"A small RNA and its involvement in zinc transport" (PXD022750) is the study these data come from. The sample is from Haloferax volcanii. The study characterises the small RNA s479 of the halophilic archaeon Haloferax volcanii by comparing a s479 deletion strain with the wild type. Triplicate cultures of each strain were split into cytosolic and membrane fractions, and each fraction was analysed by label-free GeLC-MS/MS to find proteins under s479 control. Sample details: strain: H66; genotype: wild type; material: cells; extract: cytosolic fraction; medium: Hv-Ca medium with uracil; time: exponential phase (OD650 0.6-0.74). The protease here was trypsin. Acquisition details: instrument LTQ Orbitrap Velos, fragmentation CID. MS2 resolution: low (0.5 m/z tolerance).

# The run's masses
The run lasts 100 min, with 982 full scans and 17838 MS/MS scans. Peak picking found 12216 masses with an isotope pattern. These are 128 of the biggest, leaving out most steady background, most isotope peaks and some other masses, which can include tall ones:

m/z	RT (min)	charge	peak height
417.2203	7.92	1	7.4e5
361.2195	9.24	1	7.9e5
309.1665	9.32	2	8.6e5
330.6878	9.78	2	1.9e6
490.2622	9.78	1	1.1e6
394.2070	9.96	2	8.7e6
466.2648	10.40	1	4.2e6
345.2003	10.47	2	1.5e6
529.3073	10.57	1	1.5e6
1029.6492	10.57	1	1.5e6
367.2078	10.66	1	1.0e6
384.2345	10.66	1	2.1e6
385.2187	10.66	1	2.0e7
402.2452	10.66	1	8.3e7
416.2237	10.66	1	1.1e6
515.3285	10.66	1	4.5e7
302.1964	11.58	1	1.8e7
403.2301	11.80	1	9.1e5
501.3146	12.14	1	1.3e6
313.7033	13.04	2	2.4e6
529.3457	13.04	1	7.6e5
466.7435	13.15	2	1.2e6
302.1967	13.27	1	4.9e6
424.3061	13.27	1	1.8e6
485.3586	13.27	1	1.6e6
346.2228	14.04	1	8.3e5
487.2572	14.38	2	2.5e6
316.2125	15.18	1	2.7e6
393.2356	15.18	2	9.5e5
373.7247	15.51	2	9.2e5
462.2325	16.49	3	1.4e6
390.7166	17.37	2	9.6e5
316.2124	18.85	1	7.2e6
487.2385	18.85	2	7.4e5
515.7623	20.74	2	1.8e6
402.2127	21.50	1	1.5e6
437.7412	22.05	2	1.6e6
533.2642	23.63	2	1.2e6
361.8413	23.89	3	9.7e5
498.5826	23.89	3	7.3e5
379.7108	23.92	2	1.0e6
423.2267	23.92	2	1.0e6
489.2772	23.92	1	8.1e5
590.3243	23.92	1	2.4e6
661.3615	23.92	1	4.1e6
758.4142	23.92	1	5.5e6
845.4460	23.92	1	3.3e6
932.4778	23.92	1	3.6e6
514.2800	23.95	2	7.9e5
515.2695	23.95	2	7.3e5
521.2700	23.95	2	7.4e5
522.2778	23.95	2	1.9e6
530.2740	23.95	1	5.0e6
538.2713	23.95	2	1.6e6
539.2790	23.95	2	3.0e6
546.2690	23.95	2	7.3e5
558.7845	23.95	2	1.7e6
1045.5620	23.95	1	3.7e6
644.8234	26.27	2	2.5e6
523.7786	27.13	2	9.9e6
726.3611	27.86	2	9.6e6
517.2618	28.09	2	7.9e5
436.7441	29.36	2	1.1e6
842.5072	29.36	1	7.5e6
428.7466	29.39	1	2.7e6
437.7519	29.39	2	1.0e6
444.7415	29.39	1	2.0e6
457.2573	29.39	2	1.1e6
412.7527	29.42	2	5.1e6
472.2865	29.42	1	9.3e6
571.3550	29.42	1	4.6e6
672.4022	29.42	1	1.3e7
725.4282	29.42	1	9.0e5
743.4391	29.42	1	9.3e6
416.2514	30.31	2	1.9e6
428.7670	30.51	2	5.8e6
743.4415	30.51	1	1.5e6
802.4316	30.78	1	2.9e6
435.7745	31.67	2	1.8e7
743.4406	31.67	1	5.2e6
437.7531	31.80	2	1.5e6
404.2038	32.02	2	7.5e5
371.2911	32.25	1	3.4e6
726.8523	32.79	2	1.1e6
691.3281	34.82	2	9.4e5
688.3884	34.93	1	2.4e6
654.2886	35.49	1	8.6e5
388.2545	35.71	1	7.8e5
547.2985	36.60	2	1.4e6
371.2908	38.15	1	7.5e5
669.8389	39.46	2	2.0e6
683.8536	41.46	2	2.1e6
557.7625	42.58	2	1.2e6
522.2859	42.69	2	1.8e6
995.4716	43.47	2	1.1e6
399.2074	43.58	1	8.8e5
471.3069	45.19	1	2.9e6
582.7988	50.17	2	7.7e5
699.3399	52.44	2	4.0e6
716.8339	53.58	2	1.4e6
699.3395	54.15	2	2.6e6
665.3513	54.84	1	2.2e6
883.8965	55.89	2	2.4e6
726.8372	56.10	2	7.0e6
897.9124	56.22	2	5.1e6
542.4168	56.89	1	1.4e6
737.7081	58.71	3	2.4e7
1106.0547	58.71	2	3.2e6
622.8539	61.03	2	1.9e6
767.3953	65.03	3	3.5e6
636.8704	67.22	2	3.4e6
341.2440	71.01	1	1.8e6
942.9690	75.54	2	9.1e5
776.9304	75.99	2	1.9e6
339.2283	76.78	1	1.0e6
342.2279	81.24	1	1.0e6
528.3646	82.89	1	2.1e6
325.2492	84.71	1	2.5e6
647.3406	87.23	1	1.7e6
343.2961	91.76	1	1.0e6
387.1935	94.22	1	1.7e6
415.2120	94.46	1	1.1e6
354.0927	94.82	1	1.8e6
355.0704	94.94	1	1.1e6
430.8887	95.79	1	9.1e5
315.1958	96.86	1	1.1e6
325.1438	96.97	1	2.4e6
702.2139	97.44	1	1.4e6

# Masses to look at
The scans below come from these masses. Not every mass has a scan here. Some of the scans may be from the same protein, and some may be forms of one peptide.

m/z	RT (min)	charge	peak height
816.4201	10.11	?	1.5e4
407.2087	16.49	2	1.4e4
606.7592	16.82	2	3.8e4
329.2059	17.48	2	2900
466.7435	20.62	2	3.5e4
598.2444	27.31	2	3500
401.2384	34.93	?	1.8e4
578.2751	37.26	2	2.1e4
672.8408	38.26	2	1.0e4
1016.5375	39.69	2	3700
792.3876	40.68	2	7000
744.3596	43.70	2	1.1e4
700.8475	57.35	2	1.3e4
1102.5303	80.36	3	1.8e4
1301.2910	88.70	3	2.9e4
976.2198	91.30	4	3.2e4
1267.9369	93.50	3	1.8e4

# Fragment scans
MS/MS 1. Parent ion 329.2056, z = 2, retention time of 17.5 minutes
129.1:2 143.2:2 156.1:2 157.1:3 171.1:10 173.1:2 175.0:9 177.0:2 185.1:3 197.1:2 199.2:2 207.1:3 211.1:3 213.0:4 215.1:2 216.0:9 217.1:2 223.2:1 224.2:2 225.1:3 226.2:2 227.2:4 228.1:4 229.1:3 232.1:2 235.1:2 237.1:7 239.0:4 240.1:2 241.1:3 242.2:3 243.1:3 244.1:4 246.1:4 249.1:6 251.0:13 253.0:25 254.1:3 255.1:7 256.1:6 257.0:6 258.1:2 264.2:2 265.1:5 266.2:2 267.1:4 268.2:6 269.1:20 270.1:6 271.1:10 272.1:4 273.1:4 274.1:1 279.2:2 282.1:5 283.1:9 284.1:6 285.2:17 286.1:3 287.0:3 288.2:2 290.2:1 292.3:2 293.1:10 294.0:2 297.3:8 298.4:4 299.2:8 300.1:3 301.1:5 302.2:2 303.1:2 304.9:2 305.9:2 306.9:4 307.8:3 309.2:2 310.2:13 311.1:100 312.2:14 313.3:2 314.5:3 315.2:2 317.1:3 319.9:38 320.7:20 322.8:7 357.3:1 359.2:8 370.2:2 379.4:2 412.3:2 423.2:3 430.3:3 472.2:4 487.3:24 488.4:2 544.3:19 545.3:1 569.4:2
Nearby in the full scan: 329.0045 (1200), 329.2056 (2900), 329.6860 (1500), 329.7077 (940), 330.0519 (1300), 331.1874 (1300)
Suggested sequence: LGGALAR (0.50); LGGAIAR (0.50)
From: SDR family oxidoreductase (JK351_03480, A0A8T5BYX6)
Assignments (first sequence): 175.0 [y1], 246.1 [y2], 359.2 [y3], 430.3 [y4], 487.3 [y5], 544.3 [y6], 171.1 [b2], 299.2 [b4], 319.9 [prec-H2O 2+], 488.4 [y5 iso1], 545.3 [y6 iso1]

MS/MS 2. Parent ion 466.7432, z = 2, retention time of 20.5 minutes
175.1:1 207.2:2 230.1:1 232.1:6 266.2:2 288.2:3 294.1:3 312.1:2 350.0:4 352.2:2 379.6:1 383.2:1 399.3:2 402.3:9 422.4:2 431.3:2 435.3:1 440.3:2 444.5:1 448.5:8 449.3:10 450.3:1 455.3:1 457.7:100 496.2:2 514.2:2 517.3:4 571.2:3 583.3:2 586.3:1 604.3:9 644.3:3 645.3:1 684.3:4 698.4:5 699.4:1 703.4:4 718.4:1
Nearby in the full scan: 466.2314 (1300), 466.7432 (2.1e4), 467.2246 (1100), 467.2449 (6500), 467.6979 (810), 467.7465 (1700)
Suggested sequence: QTVSDGLGR (0.99)
From: DUF7847 domain-containing protein (JK351_16510, A0A8T5CQV0)
Assignments: 232.1 [y2], 402.3 [y4], 517.3 [y5], 604.3 [y6], 703.4 [y7], 312.1 [b3-NH3], 399.3 [b4-NH3], 571.2 [b6-NH3], 684.3 [b7-NH3], 457.7 [prec-H2O 2+]

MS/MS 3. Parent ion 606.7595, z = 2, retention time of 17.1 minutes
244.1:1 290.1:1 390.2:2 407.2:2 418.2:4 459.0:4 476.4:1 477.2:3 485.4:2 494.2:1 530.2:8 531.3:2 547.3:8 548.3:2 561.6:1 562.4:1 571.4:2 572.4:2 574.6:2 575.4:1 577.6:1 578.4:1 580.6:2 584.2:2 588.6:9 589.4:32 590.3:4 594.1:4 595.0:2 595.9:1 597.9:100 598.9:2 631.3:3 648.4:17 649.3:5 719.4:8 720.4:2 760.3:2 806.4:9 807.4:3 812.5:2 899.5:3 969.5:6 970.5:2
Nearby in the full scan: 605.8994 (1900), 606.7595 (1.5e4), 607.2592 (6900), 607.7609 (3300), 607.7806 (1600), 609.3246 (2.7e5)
Suggested sequence: QDYSATEQDR (0.99)
From: PstS family phosphate ABC transporter substrate-binding protein (JK351_13125, A0A8T5D0W3)
Assignments: 418.2 [y3], 547.3 [y4], 648.4 [y5], 719.4 [y6], 806.4 [y7], 969.5 [y8], 485.4 [y8 2+], 407.2 [b3], 530.2 [y4-NH3], 631.3 [y5-NH3], 390.2 [b3-NH3], 477.2 [b4-NH3], 597.9 [prec-H2O 2+], 531.3 [y4-NH3 iso1], 720.4 [y6 iso1], 807.4 [y7 iso1], 970.5 [y8 iso1]

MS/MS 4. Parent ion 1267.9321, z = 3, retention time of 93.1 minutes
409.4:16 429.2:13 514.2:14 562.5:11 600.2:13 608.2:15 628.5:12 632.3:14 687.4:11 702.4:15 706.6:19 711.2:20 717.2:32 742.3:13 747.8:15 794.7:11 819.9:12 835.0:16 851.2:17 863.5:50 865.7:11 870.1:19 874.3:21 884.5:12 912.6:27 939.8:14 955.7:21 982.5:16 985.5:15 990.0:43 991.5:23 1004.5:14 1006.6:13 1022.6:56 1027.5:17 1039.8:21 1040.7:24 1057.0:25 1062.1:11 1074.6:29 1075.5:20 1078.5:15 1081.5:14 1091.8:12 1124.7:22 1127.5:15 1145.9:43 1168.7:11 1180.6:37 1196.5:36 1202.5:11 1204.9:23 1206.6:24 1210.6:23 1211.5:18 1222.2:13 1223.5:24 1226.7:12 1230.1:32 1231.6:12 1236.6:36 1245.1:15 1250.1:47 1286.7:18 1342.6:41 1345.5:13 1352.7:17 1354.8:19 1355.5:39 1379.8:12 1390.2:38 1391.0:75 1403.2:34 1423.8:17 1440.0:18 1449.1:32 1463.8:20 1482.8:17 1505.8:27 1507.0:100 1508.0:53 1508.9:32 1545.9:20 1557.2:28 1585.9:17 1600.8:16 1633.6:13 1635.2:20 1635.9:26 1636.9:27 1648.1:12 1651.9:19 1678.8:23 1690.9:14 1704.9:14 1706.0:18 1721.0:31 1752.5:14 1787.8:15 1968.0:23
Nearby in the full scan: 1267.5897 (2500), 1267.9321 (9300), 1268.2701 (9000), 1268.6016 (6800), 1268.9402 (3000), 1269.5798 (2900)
Suggested sequence: DVFGDVEAFLDSEEVSDLIGSELELAFADSPSDVGK (0.90)
From: Vitamin B12-dependent ribonucleotide reductase (JK351_13515, A0A8T5CFG5) (or a close relative)
Assignments: 1022.6 [y10], 1206.6 [y12], 1635.2 [y31 2+], 1721.0 [y33 2+], 1968.0 [b18], 1391.0 [b26 2+], 1557.2 [b29 2+], 1600.8 [b30 2+], 1004.5 [y10-H2O], 1704.9 [y17-NH3], 1168.7 [b22-H2O 2+], 1180.6 [a11 or y23-H2O 2+], 1355.5 [y26 2+ or b25 2+], 1706.0 [y17-NH3 iso1]

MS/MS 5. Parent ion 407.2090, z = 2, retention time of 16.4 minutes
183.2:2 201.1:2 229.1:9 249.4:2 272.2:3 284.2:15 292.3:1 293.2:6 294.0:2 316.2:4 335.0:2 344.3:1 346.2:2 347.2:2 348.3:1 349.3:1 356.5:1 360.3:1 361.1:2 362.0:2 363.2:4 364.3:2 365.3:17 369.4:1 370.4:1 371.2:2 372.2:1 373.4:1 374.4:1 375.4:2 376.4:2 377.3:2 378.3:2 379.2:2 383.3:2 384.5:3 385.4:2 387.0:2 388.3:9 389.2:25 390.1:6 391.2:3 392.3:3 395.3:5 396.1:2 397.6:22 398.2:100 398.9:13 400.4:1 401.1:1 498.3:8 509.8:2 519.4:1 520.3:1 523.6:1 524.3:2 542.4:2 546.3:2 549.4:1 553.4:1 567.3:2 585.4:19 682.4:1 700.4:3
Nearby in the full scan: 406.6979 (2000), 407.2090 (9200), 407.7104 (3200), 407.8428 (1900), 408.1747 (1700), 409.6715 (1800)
Suggested sequence: IDSPEPR (0.99)
From: Uncharacterized protein (JK351_01615, A0A8T5CJQ9)
Assignments: 272.2 [y2], 498.3 [y4], 585.4 [y5], 293.2 [y5 2+], 700.4 [y6], 229.1 [b2], 316.2 [b3], 284.2 [y5-H2O 2+], 395.3 [b4-H2O], 524.3 [b5-H2O], 201.1 [a2], 398.2 [prec-H2O 2+], 396.1 [b4-H2O iso1]

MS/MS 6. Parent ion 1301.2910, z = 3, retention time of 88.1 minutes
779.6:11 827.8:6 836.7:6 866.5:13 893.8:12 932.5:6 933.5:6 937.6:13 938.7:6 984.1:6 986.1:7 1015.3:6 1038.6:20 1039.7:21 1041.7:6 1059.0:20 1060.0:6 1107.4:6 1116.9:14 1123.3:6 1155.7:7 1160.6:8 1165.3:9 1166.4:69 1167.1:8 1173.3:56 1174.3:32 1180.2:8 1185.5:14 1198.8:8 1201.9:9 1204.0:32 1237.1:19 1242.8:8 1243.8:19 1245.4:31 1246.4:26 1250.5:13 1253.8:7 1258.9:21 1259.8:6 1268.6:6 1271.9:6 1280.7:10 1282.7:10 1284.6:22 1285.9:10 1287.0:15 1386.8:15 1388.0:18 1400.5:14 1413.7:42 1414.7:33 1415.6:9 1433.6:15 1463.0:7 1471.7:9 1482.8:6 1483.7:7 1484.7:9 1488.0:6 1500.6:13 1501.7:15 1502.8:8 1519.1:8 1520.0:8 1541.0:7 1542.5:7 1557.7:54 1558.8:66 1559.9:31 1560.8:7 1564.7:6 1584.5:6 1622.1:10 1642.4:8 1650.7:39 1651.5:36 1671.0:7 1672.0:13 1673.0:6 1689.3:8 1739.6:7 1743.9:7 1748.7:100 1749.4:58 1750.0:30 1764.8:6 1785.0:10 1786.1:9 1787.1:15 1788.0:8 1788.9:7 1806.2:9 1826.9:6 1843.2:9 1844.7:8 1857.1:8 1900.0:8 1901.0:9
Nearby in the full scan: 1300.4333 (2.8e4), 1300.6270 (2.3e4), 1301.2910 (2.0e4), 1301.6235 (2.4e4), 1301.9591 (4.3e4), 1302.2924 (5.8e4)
Suggested sequence: LYVNINEDEHGEPFELFANIGNSGGFTASFTEALAK (0.99)
From: Vitamin B12-dependent ribonucleotide reductase (JK351_13515, A0A8T5CFG5)
Assignments: 866.5 [y8], 937.6 [y9], 1038.6 [y10], 1185.5 [y11], 1242.8 [y12], 1386.8 [y14], 1500.6 [y15], 1557.7 [y16], 1671.0 [y17], 1785.0 [y18], 1059.0 [y21 2+], 1123.3 [y22 2+], 1245.4 [y24 2+], 1471.7 [y28 2+], 1650.7 [y31 2+], 1284.6 [b11], 1413.7 [b12], 1900.0 [b16], 1116.9 [b19 2+], 1173.3 [b20 2+], 1201.9 [b21 2+], 1258.9 [b22 2+], 1519.1 [b28 2+], 1843.2 [b34 2+], 1282.7 [y13-NH3], 779.6 [y7 or y16 2+], 938.7 [y9 iso1], 1414.7 [b12 iso1], 1501.7 [y15 iso1], 1786.1 [y18 iso1], 1901.0 [b16 iso1]

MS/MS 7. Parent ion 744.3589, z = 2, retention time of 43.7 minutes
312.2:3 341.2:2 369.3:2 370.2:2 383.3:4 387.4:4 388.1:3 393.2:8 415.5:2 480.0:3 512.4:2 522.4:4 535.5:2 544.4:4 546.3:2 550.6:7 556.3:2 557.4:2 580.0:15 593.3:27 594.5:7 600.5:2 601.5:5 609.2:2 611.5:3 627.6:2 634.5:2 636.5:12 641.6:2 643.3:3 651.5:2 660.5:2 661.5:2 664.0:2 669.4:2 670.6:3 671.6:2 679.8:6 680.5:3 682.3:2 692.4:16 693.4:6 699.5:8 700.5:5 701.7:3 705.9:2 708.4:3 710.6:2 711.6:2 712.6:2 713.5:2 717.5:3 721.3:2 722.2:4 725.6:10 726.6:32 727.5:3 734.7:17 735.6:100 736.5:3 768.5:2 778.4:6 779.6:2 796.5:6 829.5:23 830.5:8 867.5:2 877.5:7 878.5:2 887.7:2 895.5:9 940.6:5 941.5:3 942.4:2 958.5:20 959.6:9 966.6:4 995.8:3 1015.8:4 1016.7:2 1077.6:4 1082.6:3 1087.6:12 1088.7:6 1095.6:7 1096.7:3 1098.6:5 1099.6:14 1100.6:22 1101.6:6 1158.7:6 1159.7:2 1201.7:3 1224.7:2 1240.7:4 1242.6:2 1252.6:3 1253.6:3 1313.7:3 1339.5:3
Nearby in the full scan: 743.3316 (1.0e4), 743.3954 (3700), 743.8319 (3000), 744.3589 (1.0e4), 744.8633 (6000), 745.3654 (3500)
Suggested sequence: ESLAEEHVAEFAR (0.99)
From: PstS family phosphate ABC transporter substrate-binding protein (JK351_13125, A0A8T5D0W3)
Assignments: 393.2 [y3], 522.4 [y4], 593.3 [y5], 692.4 [y6], 829.5 [y7], 958.5 [y8], 1087.6 [y9], 544.4 [y9 2+], 1158.7 [y10], 580.0 [y10 2+], 636.5 [y11 2+], 796.5 [b7], 895.5 [b8], 966.6 [b9], 1095.6 [b10], 1242.6 [b11], 1313.7 [b12], 940.6 [y8-H2O], 312.2 [b3-H2O], 383.3 [b4-H2O], 512.4 [b5-H2O], 778.4 [b7-H2O], 877.5 [b8-H2O], 1077.6 [b10-H2O], 1224.7 [b11-H2O], 735.6 [prec-H2O 2+], 594.5 [y5 iso1], 693.4 [y6 iso1], 779.6 [b7-H2O iso1], 830.5 [y7 iso1], 878.5 [b8-H2O iso1], 959.6 [y8 iso1], 1088.7 [y9 iso1], 1096.7 [b10 iso1], 1159.7 [y10 iso1]

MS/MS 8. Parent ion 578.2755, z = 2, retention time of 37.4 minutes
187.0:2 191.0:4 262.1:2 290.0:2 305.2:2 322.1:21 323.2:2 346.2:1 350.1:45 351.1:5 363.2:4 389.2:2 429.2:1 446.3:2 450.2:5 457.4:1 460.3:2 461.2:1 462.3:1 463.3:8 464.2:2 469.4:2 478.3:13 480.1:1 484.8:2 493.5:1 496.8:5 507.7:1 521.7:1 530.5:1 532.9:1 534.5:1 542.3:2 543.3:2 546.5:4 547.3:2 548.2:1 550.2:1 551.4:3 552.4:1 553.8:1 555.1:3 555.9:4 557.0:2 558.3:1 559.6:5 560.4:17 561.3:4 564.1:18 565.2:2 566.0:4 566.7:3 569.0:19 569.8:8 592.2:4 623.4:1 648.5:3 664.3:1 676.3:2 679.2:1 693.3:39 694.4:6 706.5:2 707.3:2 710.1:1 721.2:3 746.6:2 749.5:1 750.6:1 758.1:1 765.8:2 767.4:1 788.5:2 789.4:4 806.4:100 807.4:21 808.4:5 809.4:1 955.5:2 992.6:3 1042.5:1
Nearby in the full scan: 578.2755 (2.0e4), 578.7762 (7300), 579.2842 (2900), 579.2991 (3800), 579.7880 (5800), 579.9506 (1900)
Suggested sequence: YWIENSTSR (0.99)
From: PstS family phosphate ABC transporter substrate-binding protein (JK351_13125, A0A8T5D0W3)
Assignments: 363.2 [y3], 450.2 [y4], 564.1 [y5], 693.3 [y6], 806.4 [y7], 992.6 [y8], 496.8 [y8 2+], 350.1 [b2], 463.3 [b3], 592.2 [b4], 789.4 [y7-NH3], 322.1 [a2], 569.0 [prec-H2O 2+], 351.1 [b2 iso1], 464.2 [b3 iso1], 565.2 [y5 iso1], 694.4 [y6 iso1], 807.4 [y7 iso1]

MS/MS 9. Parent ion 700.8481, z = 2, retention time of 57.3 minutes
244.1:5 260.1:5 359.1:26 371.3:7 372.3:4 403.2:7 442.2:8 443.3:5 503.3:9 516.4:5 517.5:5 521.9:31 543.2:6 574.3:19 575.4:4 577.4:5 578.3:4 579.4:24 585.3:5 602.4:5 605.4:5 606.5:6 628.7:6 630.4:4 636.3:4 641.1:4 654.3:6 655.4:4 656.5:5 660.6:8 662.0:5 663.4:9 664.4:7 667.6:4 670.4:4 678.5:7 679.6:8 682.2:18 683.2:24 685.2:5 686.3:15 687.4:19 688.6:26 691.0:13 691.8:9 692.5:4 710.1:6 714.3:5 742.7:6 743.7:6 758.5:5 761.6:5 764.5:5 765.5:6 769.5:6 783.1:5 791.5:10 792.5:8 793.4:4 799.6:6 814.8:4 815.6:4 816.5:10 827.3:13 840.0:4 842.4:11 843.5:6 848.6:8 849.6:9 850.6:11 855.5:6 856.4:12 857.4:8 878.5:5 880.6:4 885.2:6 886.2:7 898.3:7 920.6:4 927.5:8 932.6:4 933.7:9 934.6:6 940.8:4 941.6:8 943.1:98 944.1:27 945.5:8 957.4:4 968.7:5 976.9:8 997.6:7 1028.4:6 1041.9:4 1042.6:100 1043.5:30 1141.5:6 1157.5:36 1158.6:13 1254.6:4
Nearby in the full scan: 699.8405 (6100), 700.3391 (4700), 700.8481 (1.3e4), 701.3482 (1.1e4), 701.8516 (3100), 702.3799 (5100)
Suggested sequence: SGVDPEEIANELK (0.99)
From: Vitamin B12-dependent ribonucleotide reductase (JK351_13515, A0A8T5CFG5)
Assignments: 503.3 [y4], 574.3 [y5], 687.4 [y6], 816.5 [y7], 945.5 [y8], 1042.6 [y9], 521.9 [y9 2+], 1157.5 [y10], 579.4 [y10 2+], 244.1 [b3], 359.1 [b4], 585.3 [b6], 714.3 [b7], 827.3 [b8], 898.3 [b9], 1141.5 [b11], 1254.6 [b12], 371.3 [y3-H2O], 670.4 [y6-NH3], 927.5 [y8-H2O], 686.3 [a7], 575.4 [y5 iso1], 1043.5 [y9 iso1], 1158.6 [y10 iso1]

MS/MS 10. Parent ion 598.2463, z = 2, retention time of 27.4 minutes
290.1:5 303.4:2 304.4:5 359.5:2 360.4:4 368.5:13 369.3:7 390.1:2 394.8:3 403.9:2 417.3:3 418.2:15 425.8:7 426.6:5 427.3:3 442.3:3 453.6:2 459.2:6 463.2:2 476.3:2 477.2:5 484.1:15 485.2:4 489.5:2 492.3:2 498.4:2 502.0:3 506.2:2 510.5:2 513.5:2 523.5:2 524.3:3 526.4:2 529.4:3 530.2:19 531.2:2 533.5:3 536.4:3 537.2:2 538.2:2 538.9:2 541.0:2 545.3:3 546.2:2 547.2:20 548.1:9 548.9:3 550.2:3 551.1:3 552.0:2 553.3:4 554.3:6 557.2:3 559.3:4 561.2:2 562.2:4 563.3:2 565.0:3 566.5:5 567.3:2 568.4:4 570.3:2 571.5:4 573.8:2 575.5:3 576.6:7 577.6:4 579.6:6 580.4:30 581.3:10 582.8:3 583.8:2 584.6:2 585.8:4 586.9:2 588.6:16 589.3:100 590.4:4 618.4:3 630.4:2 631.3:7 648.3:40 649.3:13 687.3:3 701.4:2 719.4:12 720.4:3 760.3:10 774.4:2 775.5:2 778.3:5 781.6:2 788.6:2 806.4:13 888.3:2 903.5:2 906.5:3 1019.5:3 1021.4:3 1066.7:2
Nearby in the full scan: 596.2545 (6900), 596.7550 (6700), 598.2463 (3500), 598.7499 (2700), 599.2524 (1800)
Relative to scan 3, the neutral mass is about 17.03 Da lighter. Recurring here: that scan's y3, y4, y5, y6 and y7. Moved by the same mass: that scan's b3 to 390.1.
Suggested sequence: [-17.0265]-QDYSATEQDR (0.99)
From: PstS family phosphate ABC transporter substrate-binding protein (JK351_13125, A0A8T5D0W3)
Assignments: 290.1 [y2], 418.2 [y3], 547.2 [y4], 648.3 [y5], 719.4 [y6], 806.4 [y7], 390.1 [b3], 477.2 [b4], 649.3 [b6], 778.3 [b7], 1021.4 [b9], 701.4 [y6-H2O], 459.2 [b4-H2O], 760.3 [b7-H2O], 530.2 [b5-H2O or y4-NH3], 589.3 [prec-H2O 2+], 720.4 [y6 iso1]

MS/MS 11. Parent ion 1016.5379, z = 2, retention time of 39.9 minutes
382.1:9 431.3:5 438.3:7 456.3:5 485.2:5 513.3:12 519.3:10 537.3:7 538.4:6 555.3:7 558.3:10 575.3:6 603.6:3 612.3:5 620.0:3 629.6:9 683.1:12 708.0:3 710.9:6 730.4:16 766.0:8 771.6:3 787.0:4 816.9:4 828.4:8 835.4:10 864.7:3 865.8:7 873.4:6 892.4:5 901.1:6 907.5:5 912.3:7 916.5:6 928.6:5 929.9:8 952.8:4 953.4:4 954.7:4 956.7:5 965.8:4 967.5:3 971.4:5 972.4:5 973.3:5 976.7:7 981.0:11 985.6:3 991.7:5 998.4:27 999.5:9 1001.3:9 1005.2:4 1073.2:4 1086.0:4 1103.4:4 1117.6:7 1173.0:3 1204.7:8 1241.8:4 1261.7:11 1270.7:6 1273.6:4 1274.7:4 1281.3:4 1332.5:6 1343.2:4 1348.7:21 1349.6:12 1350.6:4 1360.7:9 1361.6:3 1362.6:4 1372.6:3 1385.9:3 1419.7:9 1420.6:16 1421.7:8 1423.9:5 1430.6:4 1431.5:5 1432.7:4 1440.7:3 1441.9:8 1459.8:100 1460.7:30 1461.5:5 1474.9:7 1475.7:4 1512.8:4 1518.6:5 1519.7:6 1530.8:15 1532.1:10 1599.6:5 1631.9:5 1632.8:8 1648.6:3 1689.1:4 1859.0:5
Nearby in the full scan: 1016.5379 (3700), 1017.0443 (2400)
Suggested sequence: TVTVTAPTGSTSTGAAAGNLVR (0.99)
From: Uncharacterized protein (JK351_01615, A0A8T5CJQ9)
Assignments: 558.3 [y5], 629.6 [y6], 1117.6 [y12], 1459.8 [y16], 730.4 [y16 2+], 1530.8 [y17], 766.0 [y17 2+], 1631.9 [y18], 1474.9 [b17], 1441.9 [y16-H2O], 1512.8 [y17-H2O], 555.3 [b6-H2O], 1385.9 [b16-H2O], 828.4 [y9 or b9], 998.4 [b11-H2O or y11-H2O], 1204.7 [y13 or b13], 1261.7 [y14 or b14], 1460.7 [y16 iso1], 1475.7 [b17 iso1]

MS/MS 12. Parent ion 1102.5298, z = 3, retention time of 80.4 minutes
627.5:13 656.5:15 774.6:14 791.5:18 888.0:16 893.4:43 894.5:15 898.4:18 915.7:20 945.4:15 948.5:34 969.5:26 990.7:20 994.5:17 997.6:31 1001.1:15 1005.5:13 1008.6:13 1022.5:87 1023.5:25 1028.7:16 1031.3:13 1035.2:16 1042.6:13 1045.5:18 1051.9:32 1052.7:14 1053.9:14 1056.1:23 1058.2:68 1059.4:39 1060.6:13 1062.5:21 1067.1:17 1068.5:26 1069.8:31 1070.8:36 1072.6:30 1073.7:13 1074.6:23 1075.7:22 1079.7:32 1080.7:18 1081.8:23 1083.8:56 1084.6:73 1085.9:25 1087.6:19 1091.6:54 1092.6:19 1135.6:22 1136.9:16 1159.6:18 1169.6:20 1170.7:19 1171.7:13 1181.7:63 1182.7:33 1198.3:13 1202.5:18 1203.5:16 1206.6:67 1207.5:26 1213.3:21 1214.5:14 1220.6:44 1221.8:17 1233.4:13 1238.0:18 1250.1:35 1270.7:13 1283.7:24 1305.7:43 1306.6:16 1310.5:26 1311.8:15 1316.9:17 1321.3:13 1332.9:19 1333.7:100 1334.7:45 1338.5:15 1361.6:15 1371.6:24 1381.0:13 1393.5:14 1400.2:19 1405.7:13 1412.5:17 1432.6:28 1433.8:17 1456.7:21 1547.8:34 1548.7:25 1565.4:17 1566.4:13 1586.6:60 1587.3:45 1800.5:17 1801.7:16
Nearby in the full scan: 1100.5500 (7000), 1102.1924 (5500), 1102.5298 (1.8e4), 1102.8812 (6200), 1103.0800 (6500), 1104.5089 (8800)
Suggested sequence: unknown

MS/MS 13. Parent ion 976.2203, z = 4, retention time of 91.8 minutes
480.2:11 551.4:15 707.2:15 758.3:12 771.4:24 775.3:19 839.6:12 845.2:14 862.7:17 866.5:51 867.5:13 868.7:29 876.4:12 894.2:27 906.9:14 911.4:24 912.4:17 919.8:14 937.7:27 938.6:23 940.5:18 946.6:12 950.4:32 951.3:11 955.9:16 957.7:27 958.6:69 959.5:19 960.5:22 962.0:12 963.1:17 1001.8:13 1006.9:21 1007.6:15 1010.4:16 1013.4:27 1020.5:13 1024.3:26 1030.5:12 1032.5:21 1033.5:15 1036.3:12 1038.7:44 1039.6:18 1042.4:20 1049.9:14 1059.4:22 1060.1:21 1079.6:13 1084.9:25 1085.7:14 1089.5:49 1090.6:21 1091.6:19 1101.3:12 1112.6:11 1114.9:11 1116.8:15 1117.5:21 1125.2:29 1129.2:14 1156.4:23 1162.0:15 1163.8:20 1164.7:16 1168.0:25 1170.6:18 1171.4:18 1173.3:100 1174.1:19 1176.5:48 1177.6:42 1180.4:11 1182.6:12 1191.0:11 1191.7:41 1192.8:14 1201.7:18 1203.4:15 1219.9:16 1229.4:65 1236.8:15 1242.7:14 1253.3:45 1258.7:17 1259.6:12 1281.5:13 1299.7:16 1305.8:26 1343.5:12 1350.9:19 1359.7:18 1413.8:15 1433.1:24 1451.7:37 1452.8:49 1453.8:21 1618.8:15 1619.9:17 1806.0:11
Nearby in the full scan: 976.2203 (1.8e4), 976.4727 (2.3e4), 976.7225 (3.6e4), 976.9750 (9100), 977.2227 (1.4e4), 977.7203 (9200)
Same neutral mass as scan 6, at another charge, but 4 min later. Recurring here: scan 6's b19 2+, b20 2+, b21 2+, b22 2+, y8, y9, y10 and y12.
Suggested sequence: LYVNINEDEHGEPFELFANIGNSGGFTASFTEALAK (0.90)
From: Vitamin B12-dependent ribonucleotide reductase (JK351_13515, A0A8T5CFG5)
Assignments: 866.5 [y8], 937.7 [y9], 1038.7 [y10], 1242.7 [y12], 1299.7 [y13], 1176.5 [y33 3+], 1413.8 [b12], 894.2 [b15 2+], 950.4 [b16 2+], 1024.3 [b17 2+], 1116.8 [b19 2+], 1173.3 [b20 2+], 1201.7 [b21 2+], 1258.7 [b22 2+], 1433.1 [b26 2+], 867.5 [y8 iso1], 1039.6 [y10 iso1]

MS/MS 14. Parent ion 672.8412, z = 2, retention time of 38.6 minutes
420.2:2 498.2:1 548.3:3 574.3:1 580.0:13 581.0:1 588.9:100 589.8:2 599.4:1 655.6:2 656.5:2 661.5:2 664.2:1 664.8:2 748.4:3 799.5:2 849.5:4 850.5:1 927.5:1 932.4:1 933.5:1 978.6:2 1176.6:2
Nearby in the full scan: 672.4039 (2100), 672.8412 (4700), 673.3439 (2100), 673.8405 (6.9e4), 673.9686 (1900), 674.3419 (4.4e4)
Suggested sequence: LADIDGSVQAAER (0.90)
From: Triosephosphate isomerase (tpiA, A0A558GCR4)
Assignments: 656.5 [y6-NH3]

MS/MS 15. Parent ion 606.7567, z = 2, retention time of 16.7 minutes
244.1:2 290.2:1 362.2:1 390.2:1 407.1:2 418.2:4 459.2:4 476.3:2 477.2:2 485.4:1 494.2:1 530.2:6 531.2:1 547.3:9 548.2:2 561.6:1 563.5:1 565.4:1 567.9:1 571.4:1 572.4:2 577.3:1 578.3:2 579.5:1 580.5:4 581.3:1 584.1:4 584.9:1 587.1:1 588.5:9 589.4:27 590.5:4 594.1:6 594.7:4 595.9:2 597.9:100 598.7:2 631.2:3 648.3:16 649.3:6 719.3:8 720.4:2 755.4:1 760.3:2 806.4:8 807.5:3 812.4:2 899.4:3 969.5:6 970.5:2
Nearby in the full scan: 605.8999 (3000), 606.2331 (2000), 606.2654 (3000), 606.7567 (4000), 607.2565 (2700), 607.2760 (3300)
Same precursor as scan 3 and at about the same time. The peaks in common include scan 3's y3, y4, y5, y6, y7 and y8.
Suggested sequence: QDYSATEQDR (0.90)
From: PstS family phosphate ABC transporter substrate-binding protein (JK351_13125, A0A8T5D0W3)
Assignments: 418.2 [y3], 547.3 [y4], 648.3 [y5], 719.3 [y6], 806.4 [y7], 969.5 [y8], 530.2 [y4-NH3], 631.2 [y5-NH3], 477.2 [b4-NH3], 597.9 [prec-H2O 2+], 531.2 [y4-NH3 iso1], 720.4 [y6 iso1], 807.5 [y7 iso1], 970.5 [y8 iso1]

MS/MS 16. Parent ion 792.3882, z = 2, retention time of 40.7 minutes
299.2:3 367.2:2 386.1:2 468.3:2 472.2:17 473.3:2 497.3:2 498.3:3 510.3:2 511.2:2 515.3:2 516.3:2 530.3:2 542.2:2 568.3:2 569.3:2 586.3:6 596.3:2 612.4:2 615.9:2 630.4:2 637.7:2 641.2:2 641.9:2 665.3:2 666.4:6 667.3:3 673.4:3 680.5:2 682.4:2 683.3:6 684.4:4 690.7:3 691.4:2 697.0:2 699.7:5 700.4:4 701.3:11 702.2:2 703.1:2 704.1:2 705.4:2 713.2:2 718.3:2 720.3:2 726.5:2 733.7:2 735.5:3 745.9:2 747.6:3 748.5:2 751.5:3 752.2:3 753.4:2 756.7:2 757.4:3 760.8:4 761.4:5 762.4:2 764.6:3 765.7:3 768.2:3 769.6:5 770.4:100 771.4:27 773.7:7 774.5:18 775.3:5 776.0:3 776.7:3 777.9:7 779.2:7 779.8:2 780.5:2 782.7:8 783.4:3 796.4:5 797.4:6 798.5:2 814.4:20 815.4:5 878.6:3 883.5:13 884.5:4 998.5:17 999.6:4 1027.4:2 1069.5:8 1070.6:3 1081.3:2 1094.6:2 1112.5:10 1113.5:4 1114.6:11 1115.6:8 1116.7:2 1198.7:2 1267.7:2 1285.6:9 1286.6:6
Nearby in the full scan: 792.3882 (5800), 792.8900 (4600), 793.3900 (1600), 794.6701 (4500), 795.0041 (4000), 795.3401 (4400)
Suggested sequence: NALSEADLPSNPEAR (0.99)
From: Uncharacterized protein (G3A49_08345, A0A6C0URM4)
Assignments: 472.2 [y4], 673.4 [y6], 770.4 [y7], 883.5 [y8], 1069.5 [y10], 1198.7 [y11], 1285.6 [y12], 299.2 [b3], 515.3 [b5], 701.3 [b7], 814.4 [b8], 1112.5 [b11], 753.4 [y7-NH3], 1267.7 [y12-H2O], 498.3 [b5-NH3], 683.3 [b7-H2O], 796.4 [b8-H2O], 797.4 [b8-NH3], 998.5 [y9 or b10], 473.3 [y4 iso1], 702.2 [b7 iso1], 771.4 [y7 iso1], 798.5 [b8-NH3 iso1], 815.4 [b8 iso1], 884.5 [y8 iso1], 1070.6 [y10 iso1], 1113.5 [b11 iso1], 1286.6 [y12 iso1]

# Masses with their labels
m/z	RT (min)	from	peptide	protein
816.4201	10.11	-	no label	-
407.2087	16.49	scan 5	IDSPEPR	Uncharacterized protein (A0A8T5CJQ9)
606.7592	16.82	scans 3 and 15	QDYSATEQDR	PstS family phosphate ABC transporter substrate-binding protein (A0A8T5D0W3)
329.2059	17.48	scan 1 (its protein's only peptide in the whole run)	LGGALAR (I or L uncertain)	SDR family oxidoreductase (A0A8T5BYX6) (rests on one peptide)
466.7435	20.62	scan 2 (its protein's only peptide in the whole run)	QTVSDGLGR	DUF7847 domain-containing protein (A0A8T5CQV0) (rests on one peptide)
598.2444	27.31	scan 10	[-17.0265]-QDYSATEQDR	PstS family phosphate ABC transporter substrate-binding protein (A0A8T5D0W3)
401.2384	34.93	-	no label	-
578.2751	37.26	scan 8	YWIENSTSR	PstS family phosphate ABC transporter substrate-binding protein (A0A8T5D0W3)
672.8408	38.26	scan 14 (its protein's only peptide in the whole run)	LADIDGSVQAAER	tpiA (rests on one peptide)
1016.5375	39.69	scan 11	TVTVTAPTGSTSTGAAAGNLVR	Uncharacterized protein (A0A8T5CJQ9)
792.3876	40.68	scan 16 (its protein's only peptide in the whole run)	NALSEADLPSNPEAR	Uncharacterized protein (A0A6C0URM4) (rests on one peptide)
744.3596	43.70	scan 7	ESLAEEHVAEFAR	PstS family phosphate ABC transporter substrate-binding protein (A0A8T5D0W3)
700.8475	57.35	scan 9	SGVDPEEIANELK	Vitamin B12-dependent ribonucleotide reductase (A0A8T5CFG5)
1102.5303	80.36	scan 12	no label	-
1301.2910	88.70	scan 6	LYVNINEDEHGEPFELFANIGNSGGFTASFTEALAK	Vitamin B12-dependent ribonucleotide reductase (A0A8T5CFG5)
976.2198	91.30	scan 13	LYVNINEDEHGEPFELFANIGNSGGFTASFTEALAK	Vitamin B12-dependent ribonucleotide reductase (A0A8T5CFG5)
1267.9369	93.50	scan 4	DVFGDVEAFLDSEEVSDLIGSELELAFADSPSDVGK	Vitamin B12-dependent ribonucleotide reductase (A0A8T5CFG5) (or a close relative)

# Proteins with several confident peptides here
- Scans 3, 7, 8, 10 and 15: 3 peptides of PstS family phosphate ABC transporter substrate-binding protein (JK351_13125, A0A8T5D0W3). These scans cover residues 216-225 and 292-313 of its 345 residues.
- Scans 4, 6, 9 and 13: 3 peptides of Vitamin B12-dependent ribonucleotide reductase (JK351_13515, A0A8T5CFG5). These scans cover residues 808-843, 865-900 and 908-920 of its 1033 residues. 1 of the peptides could also come from a close relative.
- Scans 5 and 11: 2 peptides of Uncharacterized protein (JK351_01615, A0A8T5CJQ9). These scans cover residues 88-109 and 121-127 of its 197 residues.